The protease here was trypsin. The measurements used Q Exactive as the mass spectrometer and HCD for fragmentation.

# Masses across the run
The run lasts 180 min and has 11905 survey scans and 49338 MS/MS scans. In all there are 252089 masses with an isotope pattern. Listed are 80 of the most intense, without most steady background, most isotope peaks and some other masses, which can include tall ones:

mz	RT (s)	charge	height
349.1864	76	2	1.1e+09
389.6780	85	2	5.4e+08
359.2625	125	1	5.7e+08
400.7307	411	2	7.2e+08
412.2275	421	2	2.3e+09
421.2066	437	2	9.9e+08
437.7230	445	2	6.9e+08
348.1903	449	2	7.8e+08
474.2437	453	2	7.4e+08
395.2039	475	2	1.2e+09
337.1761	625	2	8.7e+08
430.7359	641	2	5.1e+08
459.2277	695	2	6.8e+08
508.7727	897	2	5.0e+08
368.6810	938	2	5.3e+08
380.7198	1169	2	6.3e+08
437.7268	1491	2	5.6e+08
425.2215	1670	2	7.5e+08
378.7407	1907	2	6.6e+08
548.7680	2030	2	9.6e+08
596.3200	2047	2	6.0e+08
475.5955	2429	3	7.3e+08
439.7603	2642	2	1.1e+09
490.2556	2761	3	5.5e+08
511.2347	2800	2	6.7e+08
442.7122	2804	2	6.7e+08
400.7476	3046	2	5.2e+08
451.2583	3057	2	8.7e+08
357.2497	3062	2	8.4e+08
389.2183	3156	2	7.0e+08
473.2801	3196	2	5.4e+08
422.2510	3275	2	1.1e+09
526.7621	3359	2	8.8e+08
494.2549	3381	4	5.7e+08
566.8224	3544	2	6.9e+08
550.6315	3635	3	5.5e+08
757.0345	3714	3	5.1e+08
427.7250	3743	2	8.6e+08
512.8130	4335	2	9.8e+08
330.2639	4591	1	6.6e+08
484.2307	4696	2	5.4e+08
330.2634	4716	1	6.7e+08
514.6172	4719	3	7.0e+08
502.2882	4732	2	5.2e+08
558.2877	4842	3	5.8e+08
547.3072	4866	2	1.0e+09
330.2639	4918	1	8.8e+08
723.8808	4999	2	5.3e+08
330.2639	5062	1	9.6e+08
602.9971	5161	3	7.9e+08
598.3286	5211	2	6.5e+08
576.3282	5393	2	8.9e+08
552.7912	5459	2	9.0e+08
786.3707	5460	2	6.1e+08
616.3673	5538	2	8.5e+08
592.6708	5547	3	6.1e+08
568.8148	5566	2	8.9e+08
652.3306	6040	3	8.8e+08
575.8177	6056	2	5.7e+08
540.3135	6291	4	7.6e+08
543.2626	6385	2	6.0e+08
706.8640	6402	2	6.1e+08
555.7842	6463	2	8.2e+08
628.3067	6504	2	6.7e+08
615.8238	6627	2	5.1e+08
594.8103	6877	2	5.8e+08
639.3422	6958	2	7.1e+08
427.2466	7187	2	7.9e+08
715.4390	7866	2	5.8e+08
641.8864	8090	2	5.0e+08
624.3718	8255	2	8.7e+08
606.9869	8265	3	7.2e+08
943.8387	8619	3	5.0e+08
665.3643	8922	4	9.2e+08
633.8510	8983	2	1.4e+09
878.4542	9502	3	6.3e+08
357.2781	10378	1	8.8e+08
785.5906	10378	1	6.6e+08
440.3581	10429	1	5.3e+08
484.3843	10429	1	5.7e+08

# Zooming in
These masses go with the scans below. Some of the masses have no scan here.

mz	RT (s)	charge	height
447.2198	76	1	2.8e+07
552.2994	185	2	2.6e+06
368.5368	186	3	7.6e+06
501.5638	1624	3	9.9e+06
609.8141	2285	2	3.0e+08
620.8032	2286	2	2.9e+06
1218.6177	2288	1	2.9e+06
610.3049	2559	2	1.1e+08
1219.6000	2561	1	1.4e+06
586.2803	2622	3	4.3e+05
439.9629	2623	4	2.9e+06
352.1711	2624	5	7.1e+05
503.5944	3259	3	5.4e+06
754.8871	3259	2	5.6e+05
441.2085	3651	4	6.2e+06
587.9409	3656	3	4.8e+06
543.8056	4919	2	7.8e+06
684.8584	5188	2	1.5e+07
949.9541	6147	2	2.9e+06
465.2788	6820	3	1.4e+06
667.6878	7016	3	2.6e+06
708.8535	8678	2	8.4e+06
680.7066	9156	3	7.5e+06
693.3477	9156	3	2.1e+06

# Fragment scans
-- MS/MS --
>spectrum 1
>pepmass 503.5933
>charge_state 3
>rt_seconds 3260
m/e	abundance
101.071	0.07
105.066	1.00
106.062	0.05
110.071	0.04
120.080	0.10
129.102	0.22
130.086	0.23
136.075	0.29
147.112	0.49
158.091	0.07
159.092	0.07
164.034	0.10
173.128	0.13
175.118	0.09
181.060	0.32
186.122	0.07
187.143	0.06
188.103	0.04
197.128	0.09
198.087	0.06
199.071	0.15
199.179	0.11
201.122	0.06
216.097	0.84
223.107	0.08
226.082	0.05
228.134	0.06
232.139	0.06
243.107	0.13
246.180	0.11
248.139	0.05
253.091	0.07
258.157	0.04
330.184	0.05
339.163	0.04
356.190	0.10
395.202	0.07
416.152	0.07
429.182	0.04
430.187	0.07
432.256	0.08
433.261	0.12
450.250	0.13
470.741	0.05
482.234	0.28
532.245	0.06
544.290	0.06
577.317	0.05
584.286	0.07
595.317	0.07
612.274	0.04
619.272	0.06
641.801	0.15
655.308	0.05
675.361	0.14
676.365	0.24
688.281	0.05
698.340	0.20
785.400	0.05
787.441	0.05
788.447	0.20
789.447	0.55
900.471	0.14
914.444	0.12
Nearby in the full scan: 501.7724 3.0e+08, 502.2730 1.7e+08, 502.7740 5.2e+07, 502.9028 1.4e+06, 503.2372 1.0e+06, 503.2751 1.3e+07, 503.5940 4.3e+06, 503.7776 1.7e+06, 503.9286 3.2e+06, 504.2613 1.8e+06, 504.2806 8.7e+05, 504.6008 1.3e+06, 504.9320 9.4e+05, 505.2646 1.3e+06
What each peak is: immonium Y (136.075); y(1)-NH3 (158.091); y(1) (175.118); a(2) (199.179); y(2) (232.139); b(6)-NH3²⁺ (356.190); y(3) (395.202); y(4) (482.234); y(10)²⁺ (584.286); y(5) (595.317); y(11)²⁺ (641.801); y(12)²⁺ (698.340); b(8) (914.444)
ID: ILDRETGEISYGR
Certainty: 0.99

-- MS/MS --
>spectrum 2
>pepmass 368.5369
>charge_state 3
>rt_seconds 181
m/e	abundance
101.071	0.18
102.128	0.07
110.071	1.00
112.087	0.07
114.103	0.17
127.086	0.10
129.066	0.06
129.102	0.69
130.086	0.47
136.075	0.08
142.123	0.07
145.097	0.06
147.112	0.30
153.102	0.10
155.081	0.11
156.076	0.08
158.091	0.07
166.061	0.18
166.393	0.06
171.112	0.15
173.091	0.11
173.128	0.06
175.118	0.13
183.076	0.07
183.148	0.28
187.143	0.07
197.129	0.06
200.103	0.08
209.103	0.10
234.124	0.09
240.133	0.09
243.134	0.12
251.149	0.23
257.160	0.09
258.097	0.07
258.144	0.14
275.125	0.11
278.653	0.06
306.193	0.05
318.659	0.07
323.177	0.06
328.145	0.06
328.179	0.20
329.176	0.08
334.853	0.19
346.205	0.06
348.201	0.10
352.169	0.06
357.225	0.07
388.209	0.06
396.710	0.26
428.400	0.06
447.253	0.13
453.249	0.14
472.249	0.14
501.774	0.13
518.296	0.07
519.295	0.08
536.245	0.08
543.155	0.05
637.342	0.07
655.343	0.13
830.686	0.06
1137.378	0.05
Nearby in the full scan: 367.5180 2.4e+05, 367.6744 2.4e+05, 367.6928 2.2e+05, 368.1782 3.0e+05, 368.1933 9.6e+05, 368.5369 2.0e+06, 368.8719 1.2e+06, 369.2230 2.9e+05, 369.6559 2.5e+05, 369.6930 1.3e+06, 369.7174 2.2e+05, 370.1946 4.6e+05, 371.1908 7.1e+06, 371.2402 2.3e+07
What each peak is: immonium Q (101.071); immonium H (110.071); y(1)-H2O (129.102); y(1)-NH3 (130.086); y(1) (147.112); a(2) (171.112); y(2)-H2O (257.160); y(2)-NH3 (258.144); y(6)²⁺ (328.179); b(6)²⁺ (329.176); y(9)³⁺ (334.853); y(3) (346.205); PIH internal (348.201); IHH internal (388.209); y(7)²⁺ (396.710); y(4) (447.253); y(8)²⁺ (453.249); y(9)²⁺ (501.774); y(5) (518.296); y(6)-H2O (637.342); y(6) (655.343)
ID: TPIHHATAQK
Certainty: 0.99

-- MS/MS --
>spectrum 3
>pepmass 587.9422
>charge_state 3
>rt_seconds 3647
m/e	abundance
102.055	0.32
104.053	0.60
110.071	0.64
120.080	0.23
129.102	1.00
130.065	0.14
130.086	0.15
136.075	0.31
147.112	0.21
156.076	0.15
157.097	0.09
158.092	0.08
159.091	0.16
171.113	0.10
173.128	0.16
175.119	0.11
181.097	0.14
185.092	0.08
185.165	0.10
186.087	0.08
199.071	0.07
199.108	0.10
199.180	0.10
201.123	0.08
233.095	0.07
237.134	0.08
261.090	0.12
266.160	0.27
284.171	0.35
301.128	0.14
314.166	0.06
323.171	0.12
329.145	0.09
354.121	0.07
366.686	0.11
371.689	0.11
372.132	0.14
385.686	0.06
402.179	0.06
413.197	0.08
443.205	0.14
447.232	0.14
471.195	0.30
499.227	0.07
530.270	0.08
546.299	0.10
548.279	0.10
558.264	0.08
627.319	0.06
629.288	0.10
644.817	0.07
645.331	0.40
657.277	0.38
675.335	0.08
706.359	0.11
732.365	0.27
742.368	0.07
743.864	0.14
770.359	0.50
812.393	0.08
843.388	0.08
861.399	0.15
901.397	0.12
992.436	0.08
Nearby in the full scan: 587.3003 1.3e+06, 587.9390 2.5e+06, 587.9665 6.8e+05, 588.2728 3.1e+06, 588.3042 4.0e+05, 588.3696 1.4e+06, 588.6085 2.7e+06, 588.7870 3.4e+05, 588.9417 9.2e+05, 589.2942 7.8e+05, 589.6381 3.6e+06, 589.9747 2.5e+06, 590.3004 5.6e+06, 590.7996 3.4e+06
What each peak is: immonium E (102.055); immonium M (104.053); immonium H (110.071); y(1)-H2O (129.102); y(1)-NH3 (130.086); immonium Y (136.075); y(1) (147.112); SP-CO internal (157.097); immonium W (159.091); PT-CO internal (171.113); PT-H2O internal (181.097); SP internal (185.092); PT internal (199.108); ME-CO internal (233.095); HV internal (237.134); ME internal (261.090); y(2)-H2O (266.160); y(2) (284.171); YH internal (301.128); y(5)-H2O²⁺ (314.166); y(5)²⁺ (323.171); b(5)²⁺ (329.145); b(3)-H2O (354.121); y(6)²⁺ (366.686); b(3) (372.132); b(6)²⁺ (385.686); a(4) (443.205); y(3) (447.232); b(4) (471.195); PTYH internal (499.227); y(4)-H2O (530.270); y(4) (548.279); y(5)-H2O (627.319); y(5) (645.331); b(5) (657.277); b(6)-CH4SO (706.359); y(6) (732.365); a(6) (742.368); b(6) (770.359); y(7)-H2O (843.388); y(7) (861.399); b(7) (901.397); y(8) (992.436)
ID: M[Oxidation]SHVWLMESPTYHK
Certainty: 0.99

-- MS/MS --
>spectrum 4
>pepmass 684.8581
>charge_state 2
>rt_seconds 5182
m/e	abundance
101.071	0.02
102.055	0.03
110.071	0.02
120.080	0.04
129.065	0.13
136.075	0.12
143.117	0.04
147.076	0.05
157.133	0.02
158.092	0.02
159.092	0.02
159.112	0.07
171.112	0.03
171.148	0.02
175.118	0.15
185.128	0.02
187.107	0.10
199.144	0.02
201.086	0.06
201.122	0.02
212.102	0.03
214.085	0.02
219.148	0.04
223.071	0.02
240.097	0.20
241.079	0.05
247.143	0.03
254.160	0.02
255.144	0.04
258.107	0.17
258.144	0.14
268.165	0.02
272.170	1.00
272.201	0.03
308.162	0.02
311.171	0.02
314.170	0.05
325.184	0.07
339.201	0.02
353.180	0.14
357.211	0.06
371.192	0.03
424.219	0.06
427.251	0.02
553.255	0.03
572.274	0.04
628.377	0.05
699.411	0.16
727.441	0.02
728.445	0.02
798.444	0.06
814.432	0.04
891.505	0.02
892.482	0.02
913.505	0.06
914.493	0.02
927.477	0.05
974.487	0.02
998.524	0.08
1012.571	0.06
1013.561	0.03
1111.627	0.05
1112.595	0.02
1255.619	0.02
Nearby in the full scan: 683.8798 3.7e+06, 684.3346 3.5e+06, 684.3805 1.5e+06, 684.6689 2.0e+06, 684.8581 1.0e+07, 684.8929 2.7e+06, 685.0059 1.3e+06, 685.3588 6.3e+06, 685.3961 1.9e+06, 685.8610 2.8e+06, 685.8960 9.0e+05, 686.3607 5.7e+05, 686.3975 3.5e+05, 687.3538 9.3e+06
What each peak is: immonium Q (101.071); a(1) (102.055); IA-CO internal (157.133); y(1)-NH3 (158.092); y(1) (175.118); IA internal (185.128); AE internal (201.086); b(2)-H2O (240.097); b(2)-NH3 (241.079); y(2)-H2O (254.160); y(2)-NH3 (255.144); b(2) (258.107); y(2) (272.170); IAE internal (314.170); b(3)-H2O (353.180); b(3) (371.192); b(4)-H2O (424.219); IAEL internal (427.251); b(5)-H2O (553.255); y(5) (572.274); y(7) (798.444); y(8) (927.477); y(9) (998.524)
ID: EQIAELINADPR
Certainty: 0.99

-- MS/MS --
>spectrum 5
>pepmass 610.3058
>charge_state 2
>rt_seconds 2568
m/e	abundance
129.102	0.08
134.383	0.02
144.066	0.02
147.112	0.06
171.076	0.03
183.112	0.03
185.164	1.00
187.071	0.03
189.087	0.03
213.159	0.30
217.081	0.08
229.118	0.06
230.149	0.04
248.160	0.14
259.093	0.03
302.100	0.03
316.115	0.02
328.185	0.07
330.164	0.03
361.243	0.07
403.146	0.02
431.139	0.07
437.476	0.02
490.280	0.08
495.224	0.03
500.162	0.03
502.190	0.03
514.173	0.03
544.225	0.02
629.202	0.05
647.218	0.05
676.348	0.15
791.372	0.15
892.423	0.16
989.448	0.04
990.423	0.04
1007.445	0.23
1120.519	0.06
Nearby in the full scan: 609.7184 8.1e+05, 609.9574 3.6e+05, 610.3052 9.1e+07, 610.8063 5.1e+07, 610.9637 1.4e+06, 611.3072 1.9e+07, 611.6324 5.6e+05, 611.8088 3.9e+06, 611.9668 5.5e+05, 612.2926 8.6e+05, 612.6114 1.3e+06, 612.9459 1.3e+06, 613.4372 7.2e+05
What each peak is: y(1)-H2O (129.102); y(1) (147.112); a(2) (185.164); GE internal (187.071); DT-CO internal (189.087); b(2) (213.159); DT internal (217.081); LD internal (229.118); y(2)-H2O (230.149); y(2) (248.160); EE internal (259.093); N[Deamidated]GE internal (302.100); GEE internal (316.115); b(3) (328.185); y(6)-NH3²⁺ (330.164); y(3) (361.243); TN[Deamidated]GE internal (403.146); N[Deamidated]GEE internal (431.139); y(4) (490.280); y(9)-H2O²⁺ (495.224); y(6) (676.348); y(7) (791.372); y(8) (892.423); y(9)-H2O (989.448); y(9)-NH3 (990.423); y(9) (1007.445); y(10) (1120.519)
ID: VLDTN[Deamidated]GEEITK
Certainty: 0.99

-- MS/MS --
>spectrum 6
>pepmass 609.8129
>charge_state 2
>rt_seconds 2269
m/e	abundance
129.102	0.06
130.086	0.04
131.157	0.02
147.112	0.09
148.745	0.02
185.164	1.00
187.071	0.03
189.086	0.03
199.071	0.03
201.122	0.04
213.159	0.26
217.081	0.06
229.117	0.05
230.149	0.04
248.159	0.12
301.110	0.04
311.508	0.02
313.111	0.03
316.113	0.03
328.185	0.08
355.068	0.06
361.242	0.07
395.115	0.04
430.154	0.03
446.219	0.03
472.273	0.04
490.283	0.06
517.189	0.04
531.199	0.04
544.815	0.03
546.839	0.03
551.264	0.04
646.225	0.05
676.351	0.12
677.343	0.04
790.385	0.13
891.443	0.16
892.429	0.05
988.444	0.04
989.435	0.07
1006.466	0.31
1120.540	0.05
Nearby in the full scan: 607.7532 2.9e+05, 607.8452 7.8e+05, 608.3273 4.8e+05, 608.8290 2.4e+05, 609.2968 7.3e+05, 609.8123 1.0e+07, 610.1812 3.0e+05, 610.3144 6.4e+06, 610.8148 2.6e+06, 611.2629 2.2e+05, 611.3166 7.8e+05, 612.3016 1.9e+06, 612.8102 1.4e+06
Compared with scan 5, this peptide measures about 0.99 Da lighter. Recurring here: scan 5's b(2), b(3), y(1), y(2), y(3), y(4) and y(6). Shifted by that mass: that scan's y(7) to 790.385, y(8) to 891.443, y(9) to 1006.466.
What each peak is: y(1)-H2O (129.102); y(1)-NH3 (130.086); y(1) (147.112); a(2) (185.164); GE internal (187.071); DT-CO internal (189.086); DT-H2O internal (199.071); LD-CO internal (201.122); b(2) (213.159); DT internal (217.081); LD internal (229.117); y(2)-H2O (230.149); y(2) (248.159); NGE internal (301.110); GEE internal (316.113); b(3) (328.185); y(3) (361.242); NGEE internal (430.154); y(8)²⁺ (446.219); y(4)-H2O (472.273); y(4) (490.283); y(10)-H2O²⁺ (551.264); y(6) (676.351); y(7) (790.385); y(8) (891.443); y(9)-H2O (988.444); y(9)-NH3 (989.435); y(9) (1006.466)
ID: VLDTNGEEITK
Certainty: 0.99

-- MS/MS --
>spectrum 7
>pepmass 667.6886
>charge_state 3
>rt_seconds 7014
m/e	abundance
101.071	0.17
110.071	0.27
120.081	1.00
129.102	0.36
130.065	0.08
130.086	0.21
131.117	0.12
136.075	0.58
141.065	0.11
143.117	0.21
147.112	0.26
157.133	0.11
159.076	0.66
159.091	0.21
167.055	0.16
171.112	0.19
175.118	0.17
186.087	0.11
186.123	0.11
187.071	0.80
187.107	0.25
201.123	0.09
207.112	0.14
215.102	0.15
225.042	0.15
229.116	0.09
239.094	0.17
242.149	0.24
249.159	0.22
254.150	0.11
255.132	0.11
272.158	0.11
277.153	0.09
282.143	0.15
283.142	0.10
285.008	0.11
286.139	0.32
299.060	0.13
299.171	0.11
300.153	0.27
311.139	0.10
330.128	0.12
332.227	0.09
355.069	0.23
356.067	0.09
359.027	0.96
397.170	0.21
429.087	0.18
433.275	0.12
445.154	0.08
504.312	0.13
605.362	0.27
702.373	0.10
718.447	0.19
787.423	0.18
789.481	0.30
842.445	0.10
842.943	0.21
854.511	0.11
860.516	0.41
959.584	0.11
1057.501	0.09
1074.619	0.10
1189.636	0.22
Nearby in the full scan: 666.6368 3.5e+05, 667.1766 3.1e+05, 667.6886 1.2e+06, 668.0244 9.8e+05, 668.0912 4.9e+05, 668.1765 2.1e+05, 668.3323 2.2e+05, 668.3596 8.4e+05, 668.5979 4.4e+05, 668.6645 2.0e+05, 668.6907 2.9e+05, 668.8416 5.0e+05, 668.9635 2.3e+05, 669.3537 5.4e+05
What each peak is: immonium Q (101.071); y(1)-H2O (129.102); y(1)-NH3 (130.086); y(1) (147.112); a(2) (159.076); b(2) (187.071); VAA internal (242.149); a(3) (272.158); b(3)-H2O (282.143); GLD internal (286.139); LQG internal (299.171); b(3) (300.153); DVD internal (330.128); y(3) (332.227); y(4) (433.275); DVDD internal (445.154); y(5) (504.312); y(6) (605.362); y(14)²⁺ (702.373); y(7) (718.447); y(16)²⁺ (787.423); y(8) (789.481); y(17)-H2O²⁺ (842.445); y(17)-NH3²⁺ (842.943); y(9) (860.516); y(10) (959.584); y(11) (1074.619); y(12) (1189.636)
ID: DALQGLDVDDVAALTATGKK
Certainty: 0.99

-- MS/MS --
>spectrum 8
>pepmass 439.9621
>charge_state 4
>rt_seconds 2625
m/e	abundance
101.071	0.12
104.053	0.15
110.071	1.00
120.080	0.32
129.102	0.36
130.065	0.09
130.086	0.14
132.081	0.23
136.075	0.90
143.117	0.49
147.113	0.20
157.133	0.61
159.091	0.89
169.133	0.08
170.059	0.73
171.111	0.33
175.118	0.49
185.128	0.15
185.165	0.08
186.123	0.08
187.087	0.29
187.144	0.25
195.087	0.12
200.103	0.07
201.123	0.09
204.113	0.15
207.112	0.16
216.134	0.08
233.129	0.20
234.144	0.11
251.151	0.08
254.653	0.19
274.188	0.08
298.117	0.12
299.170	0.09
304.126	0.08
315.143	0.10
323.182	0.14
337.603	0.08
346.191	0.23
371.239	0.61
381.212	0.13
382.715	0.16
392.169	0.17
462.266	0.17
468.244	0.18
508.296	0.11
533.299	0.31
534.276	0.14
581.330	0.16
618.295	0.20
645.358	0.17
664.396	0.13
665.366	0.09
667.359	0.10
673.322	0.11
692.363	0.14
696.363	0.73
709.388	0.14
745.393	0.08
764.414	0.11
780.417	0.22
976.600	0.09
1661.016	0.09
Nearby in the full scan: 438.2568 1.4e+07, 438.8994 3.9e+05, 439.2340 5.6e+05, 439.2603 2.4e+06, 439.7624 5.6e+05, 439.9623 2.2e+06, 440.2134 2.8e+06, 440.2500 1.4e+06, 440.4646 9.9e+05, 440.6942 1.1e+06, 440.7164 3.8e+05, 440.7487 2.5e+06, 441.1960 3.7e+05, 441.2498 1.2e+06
What each peak is: immonium Q (101.071); immonium H (110.071); immonium Y (136.075); immonium W (159.091); y(1) (175.118); y(3)²⁺ (186.123); y(4)²⁺ (254.653); y(2) (274.188); b(2)-NH3 (298.117); b(2) (315.143); y(5)²⁺ (323.182); y(3) (371.239); y(4) (508.296); y(9)²⁺ (534.276); y(5) (645.358); y(11)²⁺ (673.322)
ID: WQPYDGHLDHHPVR
Certainty: 0.99

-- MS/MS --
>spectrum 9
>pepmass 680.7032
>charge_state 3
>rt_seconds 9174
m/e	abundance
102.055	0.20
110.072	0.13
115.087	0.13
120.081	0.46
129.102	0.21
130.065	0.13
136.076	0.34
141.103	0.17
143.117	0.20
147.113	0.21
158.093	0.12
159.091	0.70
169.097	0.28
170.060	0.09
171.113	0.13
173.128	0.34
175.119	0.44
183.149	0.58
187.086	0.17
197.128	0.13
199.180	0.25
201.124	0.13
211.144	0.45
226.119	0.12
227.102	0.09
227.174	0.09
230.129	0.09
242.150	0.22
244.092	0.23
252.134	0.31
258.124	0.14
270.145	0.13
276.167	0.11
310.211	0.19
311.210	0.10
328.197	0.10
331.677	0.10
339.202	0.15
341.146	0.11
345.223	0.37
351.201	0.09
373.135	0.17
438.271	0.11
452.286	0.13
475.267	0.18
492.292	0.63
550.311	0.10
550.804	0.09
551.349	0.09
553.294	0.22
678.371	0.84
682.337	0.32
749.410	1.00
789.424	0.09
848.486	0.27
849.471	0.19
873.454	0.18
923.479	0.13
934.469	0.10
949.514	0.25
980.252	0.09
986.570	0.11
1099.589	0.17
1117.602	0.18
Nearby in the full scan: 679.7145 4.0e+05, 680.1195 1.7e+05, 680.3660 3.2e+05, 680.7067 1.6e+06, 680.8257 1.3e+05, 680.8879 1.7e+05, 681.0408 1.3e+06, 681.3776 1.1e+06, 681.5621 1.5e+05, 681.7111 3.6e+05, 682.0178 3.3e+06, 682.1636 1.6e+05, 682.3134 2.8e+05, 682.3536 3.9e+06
What each peak is: immonium E (102.055); immonium F (120.081); PA-CO internal (141.103); GL-CO internal (143.117); y(1)-NH3 (158.093); immonium W (159.091); PA internal (169.097); GL internal (171.113); TV-CO internal (173.128); y(1) (175.119); LP-CO internal (183.149); TV internal (201.124); LP internal (211.144); EP internal (227.102); AW-CO internal (230.129); b(3) (242.150); NE internal (244.092); PAT-H2O internal (252.134); AW internal (258.124); PAT internal (270.145); PIV internal (310.211); y(3)-NH3 (328.197); b(4) (339.202); y(3) (345.223); NEE internal (373.135); b(5) (452.286); y(8)²⁺ (475.267); y(4) (492.292); y(10)-H2O²⁺ (550.311); y(10)-NH3²⁺ (550.804); b(6) (551.349); PIVNE internal (553.294); y(5) (678.371); PIVNEE internal (682.337); y(6) (749.410); y(7) (848.486); b(9) (923.479); y(8) (949.514); y(10)-H2O (1099.589); y(10) (1117.602)
ID: AGLPIVNEEPATVAWFGLR
Certainty: 0.99

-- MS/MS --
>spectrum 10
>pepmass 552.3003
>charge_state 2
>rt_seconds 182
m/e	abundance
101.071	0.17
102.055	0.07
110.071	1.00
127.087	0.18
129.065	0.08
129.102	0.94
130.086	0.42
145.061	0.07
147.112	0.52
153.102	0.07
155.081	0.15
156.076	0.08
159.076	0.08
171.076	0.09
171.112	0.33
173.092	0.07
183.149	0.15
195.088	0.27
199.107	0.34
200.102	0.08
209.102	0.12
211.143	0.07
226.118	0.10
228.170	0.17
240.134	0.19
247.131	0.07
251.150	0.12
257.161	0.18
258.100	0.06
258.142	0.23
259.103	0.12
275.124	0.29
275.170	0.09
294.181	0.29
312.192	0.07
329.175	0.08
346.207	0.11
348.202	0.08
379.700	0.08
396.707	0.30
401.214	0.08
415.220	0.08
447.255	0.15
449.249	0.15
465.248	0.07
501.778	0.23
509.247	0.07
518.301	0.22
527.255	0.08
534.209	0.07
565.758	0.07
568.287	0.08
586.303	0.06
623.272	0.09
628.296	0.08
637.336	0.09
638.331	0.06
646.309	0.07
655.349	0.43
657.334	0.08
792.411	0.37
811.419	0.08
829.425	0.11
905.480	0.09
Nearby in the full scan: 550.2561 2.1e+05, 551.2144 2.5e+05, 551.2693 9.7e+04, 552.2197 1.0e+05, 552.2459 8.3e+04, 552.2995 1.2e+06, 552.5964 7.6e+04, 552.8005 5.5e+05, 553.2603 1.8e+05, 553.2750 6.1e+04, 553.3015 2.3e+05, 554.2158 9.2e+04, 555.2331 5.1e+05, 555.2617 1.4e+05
The same neutral mass as scan 2, at another charge and at about the same time. Recurring here: that scan's b(6)²⁺, y(1), y(3), y(4), y(5), y(6), y(7)²⁺ and y(9)²⁺.
What each peak is: immonium Q (101.071); immonium H (110.071); y(1)-H2O (129.102); y(1)-NH3 (130.086); y(1) (147.112); AT-H2O internal (155.081); a(2) (171.112); AT internal (173.092); PI-CO internal (183.149); b(2) (199.107); AQ internal (200.102); HA internal (209.102); PI internal (211.143); HH-CO internal (247.131); IH internal (251.150); y(2)-H2O (257.161); y(2)-NH3 (258.142); HH internal (275.124); y(2) (275.170); b(3)-H2O (294.181); b(3) (312.192); b(6)²⁺ (329.175); y(3) (346.207); PIH internal (348.202); b(7)²⁺ (379.700); y(7)²⁺ (396.707); b(8)²⁺ (415.220); y(4) (447.255); b(4) (449.249); y(9)²⁺ (501.778); y(5) (518.301); b(5) (586.303); y(6)-H2O (637.336); y(6)-NH3 (638.331); y(6) (655.349); b(6) (657.334); y(7) (792.411); b(8)-H2O (811.419); b(8) (829.425); y(8) (905.480)
ID: TPIHHATAQK
Certainty: 0.99

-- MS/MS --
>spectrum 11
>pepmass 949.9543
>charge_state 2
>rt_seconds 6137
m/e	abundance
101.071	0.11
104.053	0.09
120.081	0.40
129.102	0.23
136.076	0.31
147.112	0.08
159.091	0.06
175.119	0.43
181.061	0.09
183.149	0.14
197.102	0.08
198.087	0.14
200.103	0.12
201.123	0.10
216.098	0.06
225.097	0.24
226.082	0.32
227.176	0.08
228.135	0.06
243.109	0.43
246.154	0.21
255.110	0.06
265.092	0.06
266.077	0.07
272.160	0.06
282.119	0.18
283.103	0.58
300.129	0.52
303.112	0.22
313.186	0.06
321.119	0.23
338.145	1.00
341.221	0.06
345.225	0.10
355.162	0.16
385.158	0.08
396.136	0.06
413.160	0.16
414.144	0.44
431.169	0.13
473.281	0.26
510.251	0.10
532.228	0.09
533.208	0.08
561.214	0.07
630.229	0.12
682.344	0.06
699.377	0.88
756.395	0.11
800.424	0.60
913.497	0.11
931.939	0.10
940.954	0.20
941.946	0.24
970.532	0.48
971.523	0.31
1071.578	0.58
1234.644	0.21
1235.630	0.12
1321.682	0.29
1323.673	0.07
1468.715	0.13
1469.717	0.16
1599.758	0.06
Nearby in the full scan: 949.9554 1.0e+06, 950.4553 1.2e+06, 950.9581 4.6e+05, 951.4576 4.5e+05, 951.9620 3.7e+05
What each peak is: a(1) (101.071); immonium M (104.053); immonium F (120.081); immonium Y (136.076); y(1) (175.119); b(2)-H2O (225.097); b(2)-NH3 (226.082); QV internal (228.135); b(2) (243.109); y(2) (246.154); TGL internal (272.160); b(3)-H2O (282.119); b(3)-NH3 (283.103); b(3) (300.129); NGM internal (303.112); y(3) (345.225); PEQ internal (355.162); b(4)-H2O (413.160); b(4)-NH3 (414.144); b(4) (431.169); y(4) (473.281); b(5)-NH3 (561.214); y(6)-NH3 (682.344); y(6) (699.377); y(7) (800.424); y(8) (913.497); precursor-H2O²⁺ (940.954); y(9) (970.532); y(10) (1071.578); y(11) (1234.644); y(12) (1321.682); y(14) (1599.758)
ID: QNGMFSYTGLTPEQVAR
Certainty: 0.99

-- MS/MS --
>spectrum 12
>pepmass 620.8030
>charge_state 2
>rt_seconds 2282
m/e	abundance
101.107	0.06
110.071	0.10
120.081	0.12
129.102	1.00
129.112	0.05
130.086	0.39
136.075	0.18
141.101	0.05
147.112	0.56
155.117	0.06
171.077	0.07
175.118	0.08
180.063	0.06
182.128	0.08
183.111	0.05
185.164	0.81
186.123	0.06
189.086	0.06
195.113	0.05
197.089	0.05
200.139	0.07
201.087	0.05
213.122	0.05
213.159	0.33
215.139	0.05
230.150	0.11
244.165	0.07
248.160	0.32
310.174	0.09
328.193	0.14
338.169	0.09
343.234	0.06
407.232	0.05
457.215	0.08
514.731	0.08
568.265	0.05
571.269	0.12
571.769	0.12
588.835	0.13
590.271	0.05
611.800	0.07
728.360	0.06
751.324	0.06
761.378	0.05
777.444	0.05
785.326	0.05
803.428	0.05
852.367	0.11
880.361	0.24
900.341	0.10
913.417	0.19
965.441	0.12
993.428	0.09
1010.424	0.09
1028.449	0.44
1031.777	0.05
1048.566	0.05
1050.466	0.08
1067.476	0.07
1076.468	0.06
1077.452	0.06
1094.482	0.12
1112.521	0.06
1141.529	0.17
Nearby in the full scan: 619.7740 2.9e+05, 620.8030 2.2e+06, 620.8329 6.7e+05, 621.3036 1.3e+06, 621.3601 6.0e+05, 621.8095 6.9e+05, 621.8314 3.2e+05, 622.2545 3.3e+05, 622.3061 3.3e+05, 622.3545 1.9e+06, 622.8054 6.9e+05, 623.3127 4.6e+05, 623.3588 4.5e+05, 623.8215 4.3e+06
Against scan 6, this peptide measures about 21.98 Da heavier. Recurring here: scan 6's b(2), y(1) and y(2). Moved by the same mass, divided by the ion's charge: that scan's y(8) to 913.417, y(8)²⁺ to 457.215, y(9) to 1028.449.
What each peak is: immonium K (101.107); y(1)-H2O (129.102); y(1)-NH3 (130.086); y(1) (147.112); a(2) (185.164); b(2) (213.159); IT internal (215.139); y(2)-H2O (230.150); y(2) (248.160); b(3)-H2O (310.174); y(3)-H2O (343.234); y(8)²⁺ (457.215); y(9)²⁺ (514.731); y(10)²⁺ (571.269); y(10)²⁺ iso1 (571.769); precursor-H2O²⁺ (611.800); b(7) (751.324); a(8) (852.367); b(8) (880.361); y(8) (913.417); y(9)-H2O (1010.424); y(9) (1028.449); b(10) (1094.482); y(10) (1141.529)
ID: VLDTNGEEITK, carrying a sodium ion in place of a proton (+21.982 Da) at an undetermined site
Certainty: 0.90

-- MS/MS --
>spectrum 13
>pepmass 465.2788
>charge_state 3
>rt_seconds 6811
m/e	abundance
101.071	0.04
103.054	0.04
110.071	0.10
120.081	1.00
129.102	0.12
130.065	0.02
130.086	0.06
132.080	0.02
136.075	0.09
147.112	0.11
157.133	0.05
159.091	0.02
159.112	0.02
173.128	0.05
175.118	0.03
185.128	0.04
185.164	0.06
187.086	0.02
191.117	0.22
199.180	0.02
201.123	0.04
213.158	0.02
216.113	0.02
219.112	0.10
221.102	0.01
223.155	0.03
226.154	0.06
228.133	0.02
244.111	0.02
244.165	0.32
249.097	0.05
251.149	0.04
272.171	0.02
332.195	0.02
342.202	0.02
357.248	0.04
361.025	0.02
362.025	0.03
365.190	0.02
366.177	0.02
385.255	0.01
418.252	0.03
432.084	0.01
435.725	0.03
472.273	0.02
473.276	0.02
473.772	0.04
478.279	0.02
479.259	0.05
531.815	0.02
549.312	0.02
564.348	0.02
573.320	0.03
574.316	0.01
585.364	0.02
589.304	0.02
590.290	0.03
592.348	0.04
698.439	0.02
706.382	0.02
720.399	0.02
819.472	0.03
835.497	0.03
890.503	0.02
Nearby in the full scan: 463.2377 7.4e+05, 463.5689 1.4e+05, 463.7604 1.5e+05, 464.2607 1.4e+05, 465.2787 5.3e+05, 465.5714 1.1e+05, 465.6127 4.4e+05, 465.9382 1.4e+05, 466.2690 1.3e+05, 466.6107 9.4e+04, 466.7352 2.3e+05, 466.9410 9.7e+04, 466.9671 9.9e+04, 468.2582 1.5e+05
What each peak is: immonium Q (101.071); immonium H (110.071); immonium F (120.081); y(1)-H2O (129.102); y(1)-NH3 (130.086); y(1) (147.112); AL-CO internal (157.133); AL internal (185.128); LV-CO internal (185.164); a(2) (191.117); LV internal (213.158); b(2) (219.112); HI-CO internal (223.155); y(2)-H2O (226.154); VQ internal (228.133); y(2) (244.165); HI internal (251.149); b(3) (332.195); ILD internal (342.202); y(3) (357.248); VQH internal (365.190); y(7)²⁺ (418.252); y(4) (472.273); y(8)-H2O²⁺ (473.276); y(8)-NH3²⁺ (473.772); LVQH internal (478.279); HILD internal (479.259); y(9)²⁺ (531.815); y(5) (585.364); y(6) (698.439); y(7) (835.497)
ID: FALVQHILDIPK
Certainty: 0.99

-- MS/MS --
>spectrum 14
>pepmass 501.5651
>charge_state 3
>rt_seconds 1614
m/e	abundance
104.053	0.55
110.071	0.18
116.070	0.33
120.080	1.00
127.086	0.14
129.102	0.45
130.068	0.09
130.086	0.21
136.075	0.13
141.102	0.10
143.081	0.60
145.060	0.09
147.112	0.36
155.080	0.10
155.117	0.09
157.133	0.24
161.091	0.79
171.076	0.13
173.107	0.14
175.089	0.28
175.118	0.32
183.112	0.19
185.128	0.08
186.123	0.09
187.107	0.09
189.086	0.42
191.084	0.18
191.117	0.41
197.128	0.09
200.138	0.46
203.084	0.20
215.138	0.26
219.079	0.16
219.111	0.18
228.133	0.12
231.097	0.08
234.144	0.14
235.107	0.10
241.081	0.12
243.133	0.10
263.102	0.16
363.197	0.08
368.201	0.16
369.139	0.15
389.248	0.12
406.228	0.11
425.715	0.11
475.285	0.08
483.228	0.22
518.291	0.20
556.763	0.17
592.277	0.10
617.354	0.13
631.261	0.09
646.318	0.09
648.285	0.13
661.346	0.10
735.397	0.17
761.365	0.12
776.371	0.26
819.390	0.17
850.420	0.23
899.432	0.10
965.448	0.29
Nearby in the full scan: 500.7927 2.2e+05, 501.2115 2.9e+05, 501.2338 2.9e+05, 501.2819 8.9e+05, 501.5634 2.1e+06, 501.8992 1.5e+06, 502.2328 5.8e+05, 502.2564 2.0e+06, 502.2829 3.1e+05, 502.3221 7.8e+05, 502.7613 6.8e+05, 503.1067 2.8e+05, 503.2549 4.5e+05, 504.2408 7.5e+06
What each peak is: immonium M (104.053); immonium F (120.080); y(1)-H2O (129.102); y(1)-NH3 (130.086); y(1) (147.112); a(2) (161.091); b(2)-H2O (171.076); b(2) (189.086); y(2) (234.144); y(7)²⁺ (368.201); y(4) (406.228); y(8)²⁺ (425.715); y(9)²⁺ (483.228); y(10)²⁺ (556.763); y(11)²⁺ (592.277); y(6)-NH3 (661.346); y(7) (735.397); y(8) (850.420); y(9) (965.448)
ID: TSMAFDDGSK[Carbamidomethyl]ATSK
Certainty: 0.70
Alternatives: none of these [0.30]

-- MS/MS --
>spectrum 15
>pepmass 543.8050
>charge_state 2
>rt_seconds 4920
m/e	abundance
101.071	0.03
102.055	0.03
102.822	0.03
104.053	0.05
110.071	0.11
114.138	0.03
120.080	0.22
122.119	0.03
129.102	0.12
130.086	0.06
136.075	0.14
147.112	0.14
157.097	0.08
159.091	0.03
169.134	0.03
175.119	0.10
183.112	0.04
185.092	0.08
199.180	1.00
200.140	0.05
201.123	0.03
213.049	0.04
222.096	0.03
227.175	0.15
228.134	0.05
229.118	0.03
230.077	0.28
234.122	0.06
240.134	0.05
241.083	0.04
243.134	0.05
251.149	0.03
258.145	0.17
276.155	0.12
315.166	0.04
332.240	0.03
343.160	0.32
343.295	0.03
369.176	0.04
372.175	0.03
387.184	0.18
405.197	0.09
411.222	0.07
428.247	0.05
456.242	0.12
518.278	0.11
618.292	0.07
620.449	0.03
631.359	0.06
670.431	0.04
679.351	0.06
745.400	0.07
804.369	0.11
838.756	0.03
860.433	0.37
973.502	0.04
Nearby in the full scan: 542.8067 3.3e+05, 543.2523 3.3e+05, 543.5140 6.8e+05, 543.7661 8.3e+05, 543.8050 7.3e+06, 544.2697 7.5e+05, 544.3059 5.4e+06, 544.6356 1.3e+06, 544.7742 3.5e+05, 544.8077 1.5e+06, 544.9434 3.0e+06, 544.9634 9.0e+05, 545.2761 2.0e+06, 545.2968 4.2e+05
What each peak is: immonium E (102.055); y(1)-H2O (129.102); y(1)-NH3 (130.086); y(1) (147.112); a(2) (199.180); NL-CO internal (200.140); ID-CO internal (201.123); b(2) (227.175); NL internal (228.134); ID internal (229.118); DN internal (230.077); LE internal (243.134); y(2)-H2O (258.145); y(2) (276.155); IDN internal (343.160); LEE internal (372.175); y(3)-H2O (387.184); y(3) (405.197); a(4) (428.247); b(4) (456.242); y(4) (518.278); y(5) (631.359); y(6) (745.400); y(7) (860.433); y(8) (973.502)
ID: LIDNLLEEK
Certainty: 0.99

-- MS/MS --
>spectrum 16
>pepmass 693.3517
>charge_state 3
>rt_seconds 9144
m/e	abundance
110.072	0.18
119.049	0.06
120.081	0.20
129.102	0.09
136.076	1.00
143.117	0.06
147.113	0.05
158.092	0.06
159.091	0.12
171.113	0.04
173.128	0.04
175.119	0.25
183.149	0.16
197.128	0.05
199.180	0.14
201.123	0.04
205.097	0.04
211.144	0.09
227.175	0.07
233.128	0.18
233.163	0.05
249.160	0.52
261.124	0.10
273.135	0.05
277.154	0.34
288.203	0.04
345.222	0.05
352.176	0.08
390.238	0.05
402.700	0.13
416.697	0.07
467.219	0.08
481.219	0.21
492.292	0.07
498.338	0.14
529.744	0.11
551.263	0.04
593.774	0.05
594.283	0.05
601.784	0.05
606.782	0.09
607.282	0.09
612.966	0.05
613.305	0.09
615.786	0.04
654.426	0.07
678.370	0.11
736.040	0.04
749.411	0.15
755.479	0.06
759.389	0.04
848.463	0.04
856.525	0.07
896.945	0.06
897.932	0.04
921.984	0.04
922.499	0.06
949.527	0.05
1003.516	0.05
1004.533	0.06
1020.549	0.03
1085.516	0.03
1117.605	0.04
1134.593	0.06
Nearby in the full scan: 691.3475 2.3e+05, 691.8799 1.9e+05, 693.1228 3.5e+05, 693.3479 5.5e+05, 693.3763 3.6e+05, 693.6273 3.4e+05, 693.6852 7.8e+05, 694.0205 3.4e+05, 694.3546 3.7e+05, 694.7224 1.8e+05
Against scan 9, the neutral mass is about 37.95 Da heavier. Shared peaks include that scan's y(1), y(3), y(4), y(5), y(6), y(8) and y(10).
What each peak is: immonium F (120.081); y(1)-NH3 (158.092); immonium W (159.091); y(1) (175.119); y(2) (288.203); y(3) (345.222); y(4) (492.292); y(16)³⁺ (612.966); y(16)³⁺ iso1 (613.305); y(5) (678.370); y(6) (749.411); y(7) (848.463); y(8) (949.527); y(9) (1020.549); y(10) (1117.605)
ID: AGLPIVNEEPATVAWFGLR and a calcium ion in place of two protons (+37.947 Da), position not fixed by the fragments
Certainty: 0.90

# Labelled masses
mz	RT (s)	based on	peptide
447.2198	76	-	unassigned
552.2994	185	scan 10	TPIHHATAQK
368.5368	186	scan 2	TPIHHATAQK
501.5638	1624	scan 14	TSMAFDDGSK[Carbamidomethyl]ATSK (uncertain)
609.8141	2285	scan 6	VLDTNGEEITK
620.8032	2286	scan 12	VLDTNGEEITK and a sodium ion in place of a proton (+21.982 Da), position not fixed by the fragments
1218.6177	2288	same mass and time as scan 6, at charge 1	VLDTNGEEITK
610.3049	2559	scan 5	VLDTN[Deamidated]GEEITK
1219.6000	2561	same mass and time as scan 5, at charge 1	VLDTN[Deamidated]GEEITK
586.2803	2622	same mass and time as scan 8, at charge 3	WQPYDGHLDHHPVR
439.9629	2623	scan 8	WQPYDGHLDHHPVR
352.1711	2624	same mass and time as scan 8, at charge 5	WQPYDGHLDHHPVR
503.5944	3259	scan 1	ILDRETGEISYGR
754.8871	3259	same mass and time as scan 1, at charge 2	ILDRETGEISYGR
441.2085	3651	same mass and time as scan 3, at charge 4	M[Oxidation]SHVWLMESPTYHK
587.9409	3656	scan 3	M[Oxidation]SHVWLMESPTYHK
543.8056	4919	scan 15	LIDNLLEEK
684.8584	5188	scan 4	EQIAELINADPR
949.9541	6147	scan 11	QNGMFSYTGLTPEQVAR
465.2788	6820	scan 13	FALVQHILDIPK
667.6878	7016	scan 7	DALQGLDVDDVAALTATGKK
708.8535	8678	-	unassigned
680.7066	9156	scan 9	AGLPIVNEEPATVAWFGLR
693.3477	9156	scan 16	AGLPIVNEEPATVAWFGLR + a calcium ion in place of two protons (+37.947 Da) (site open)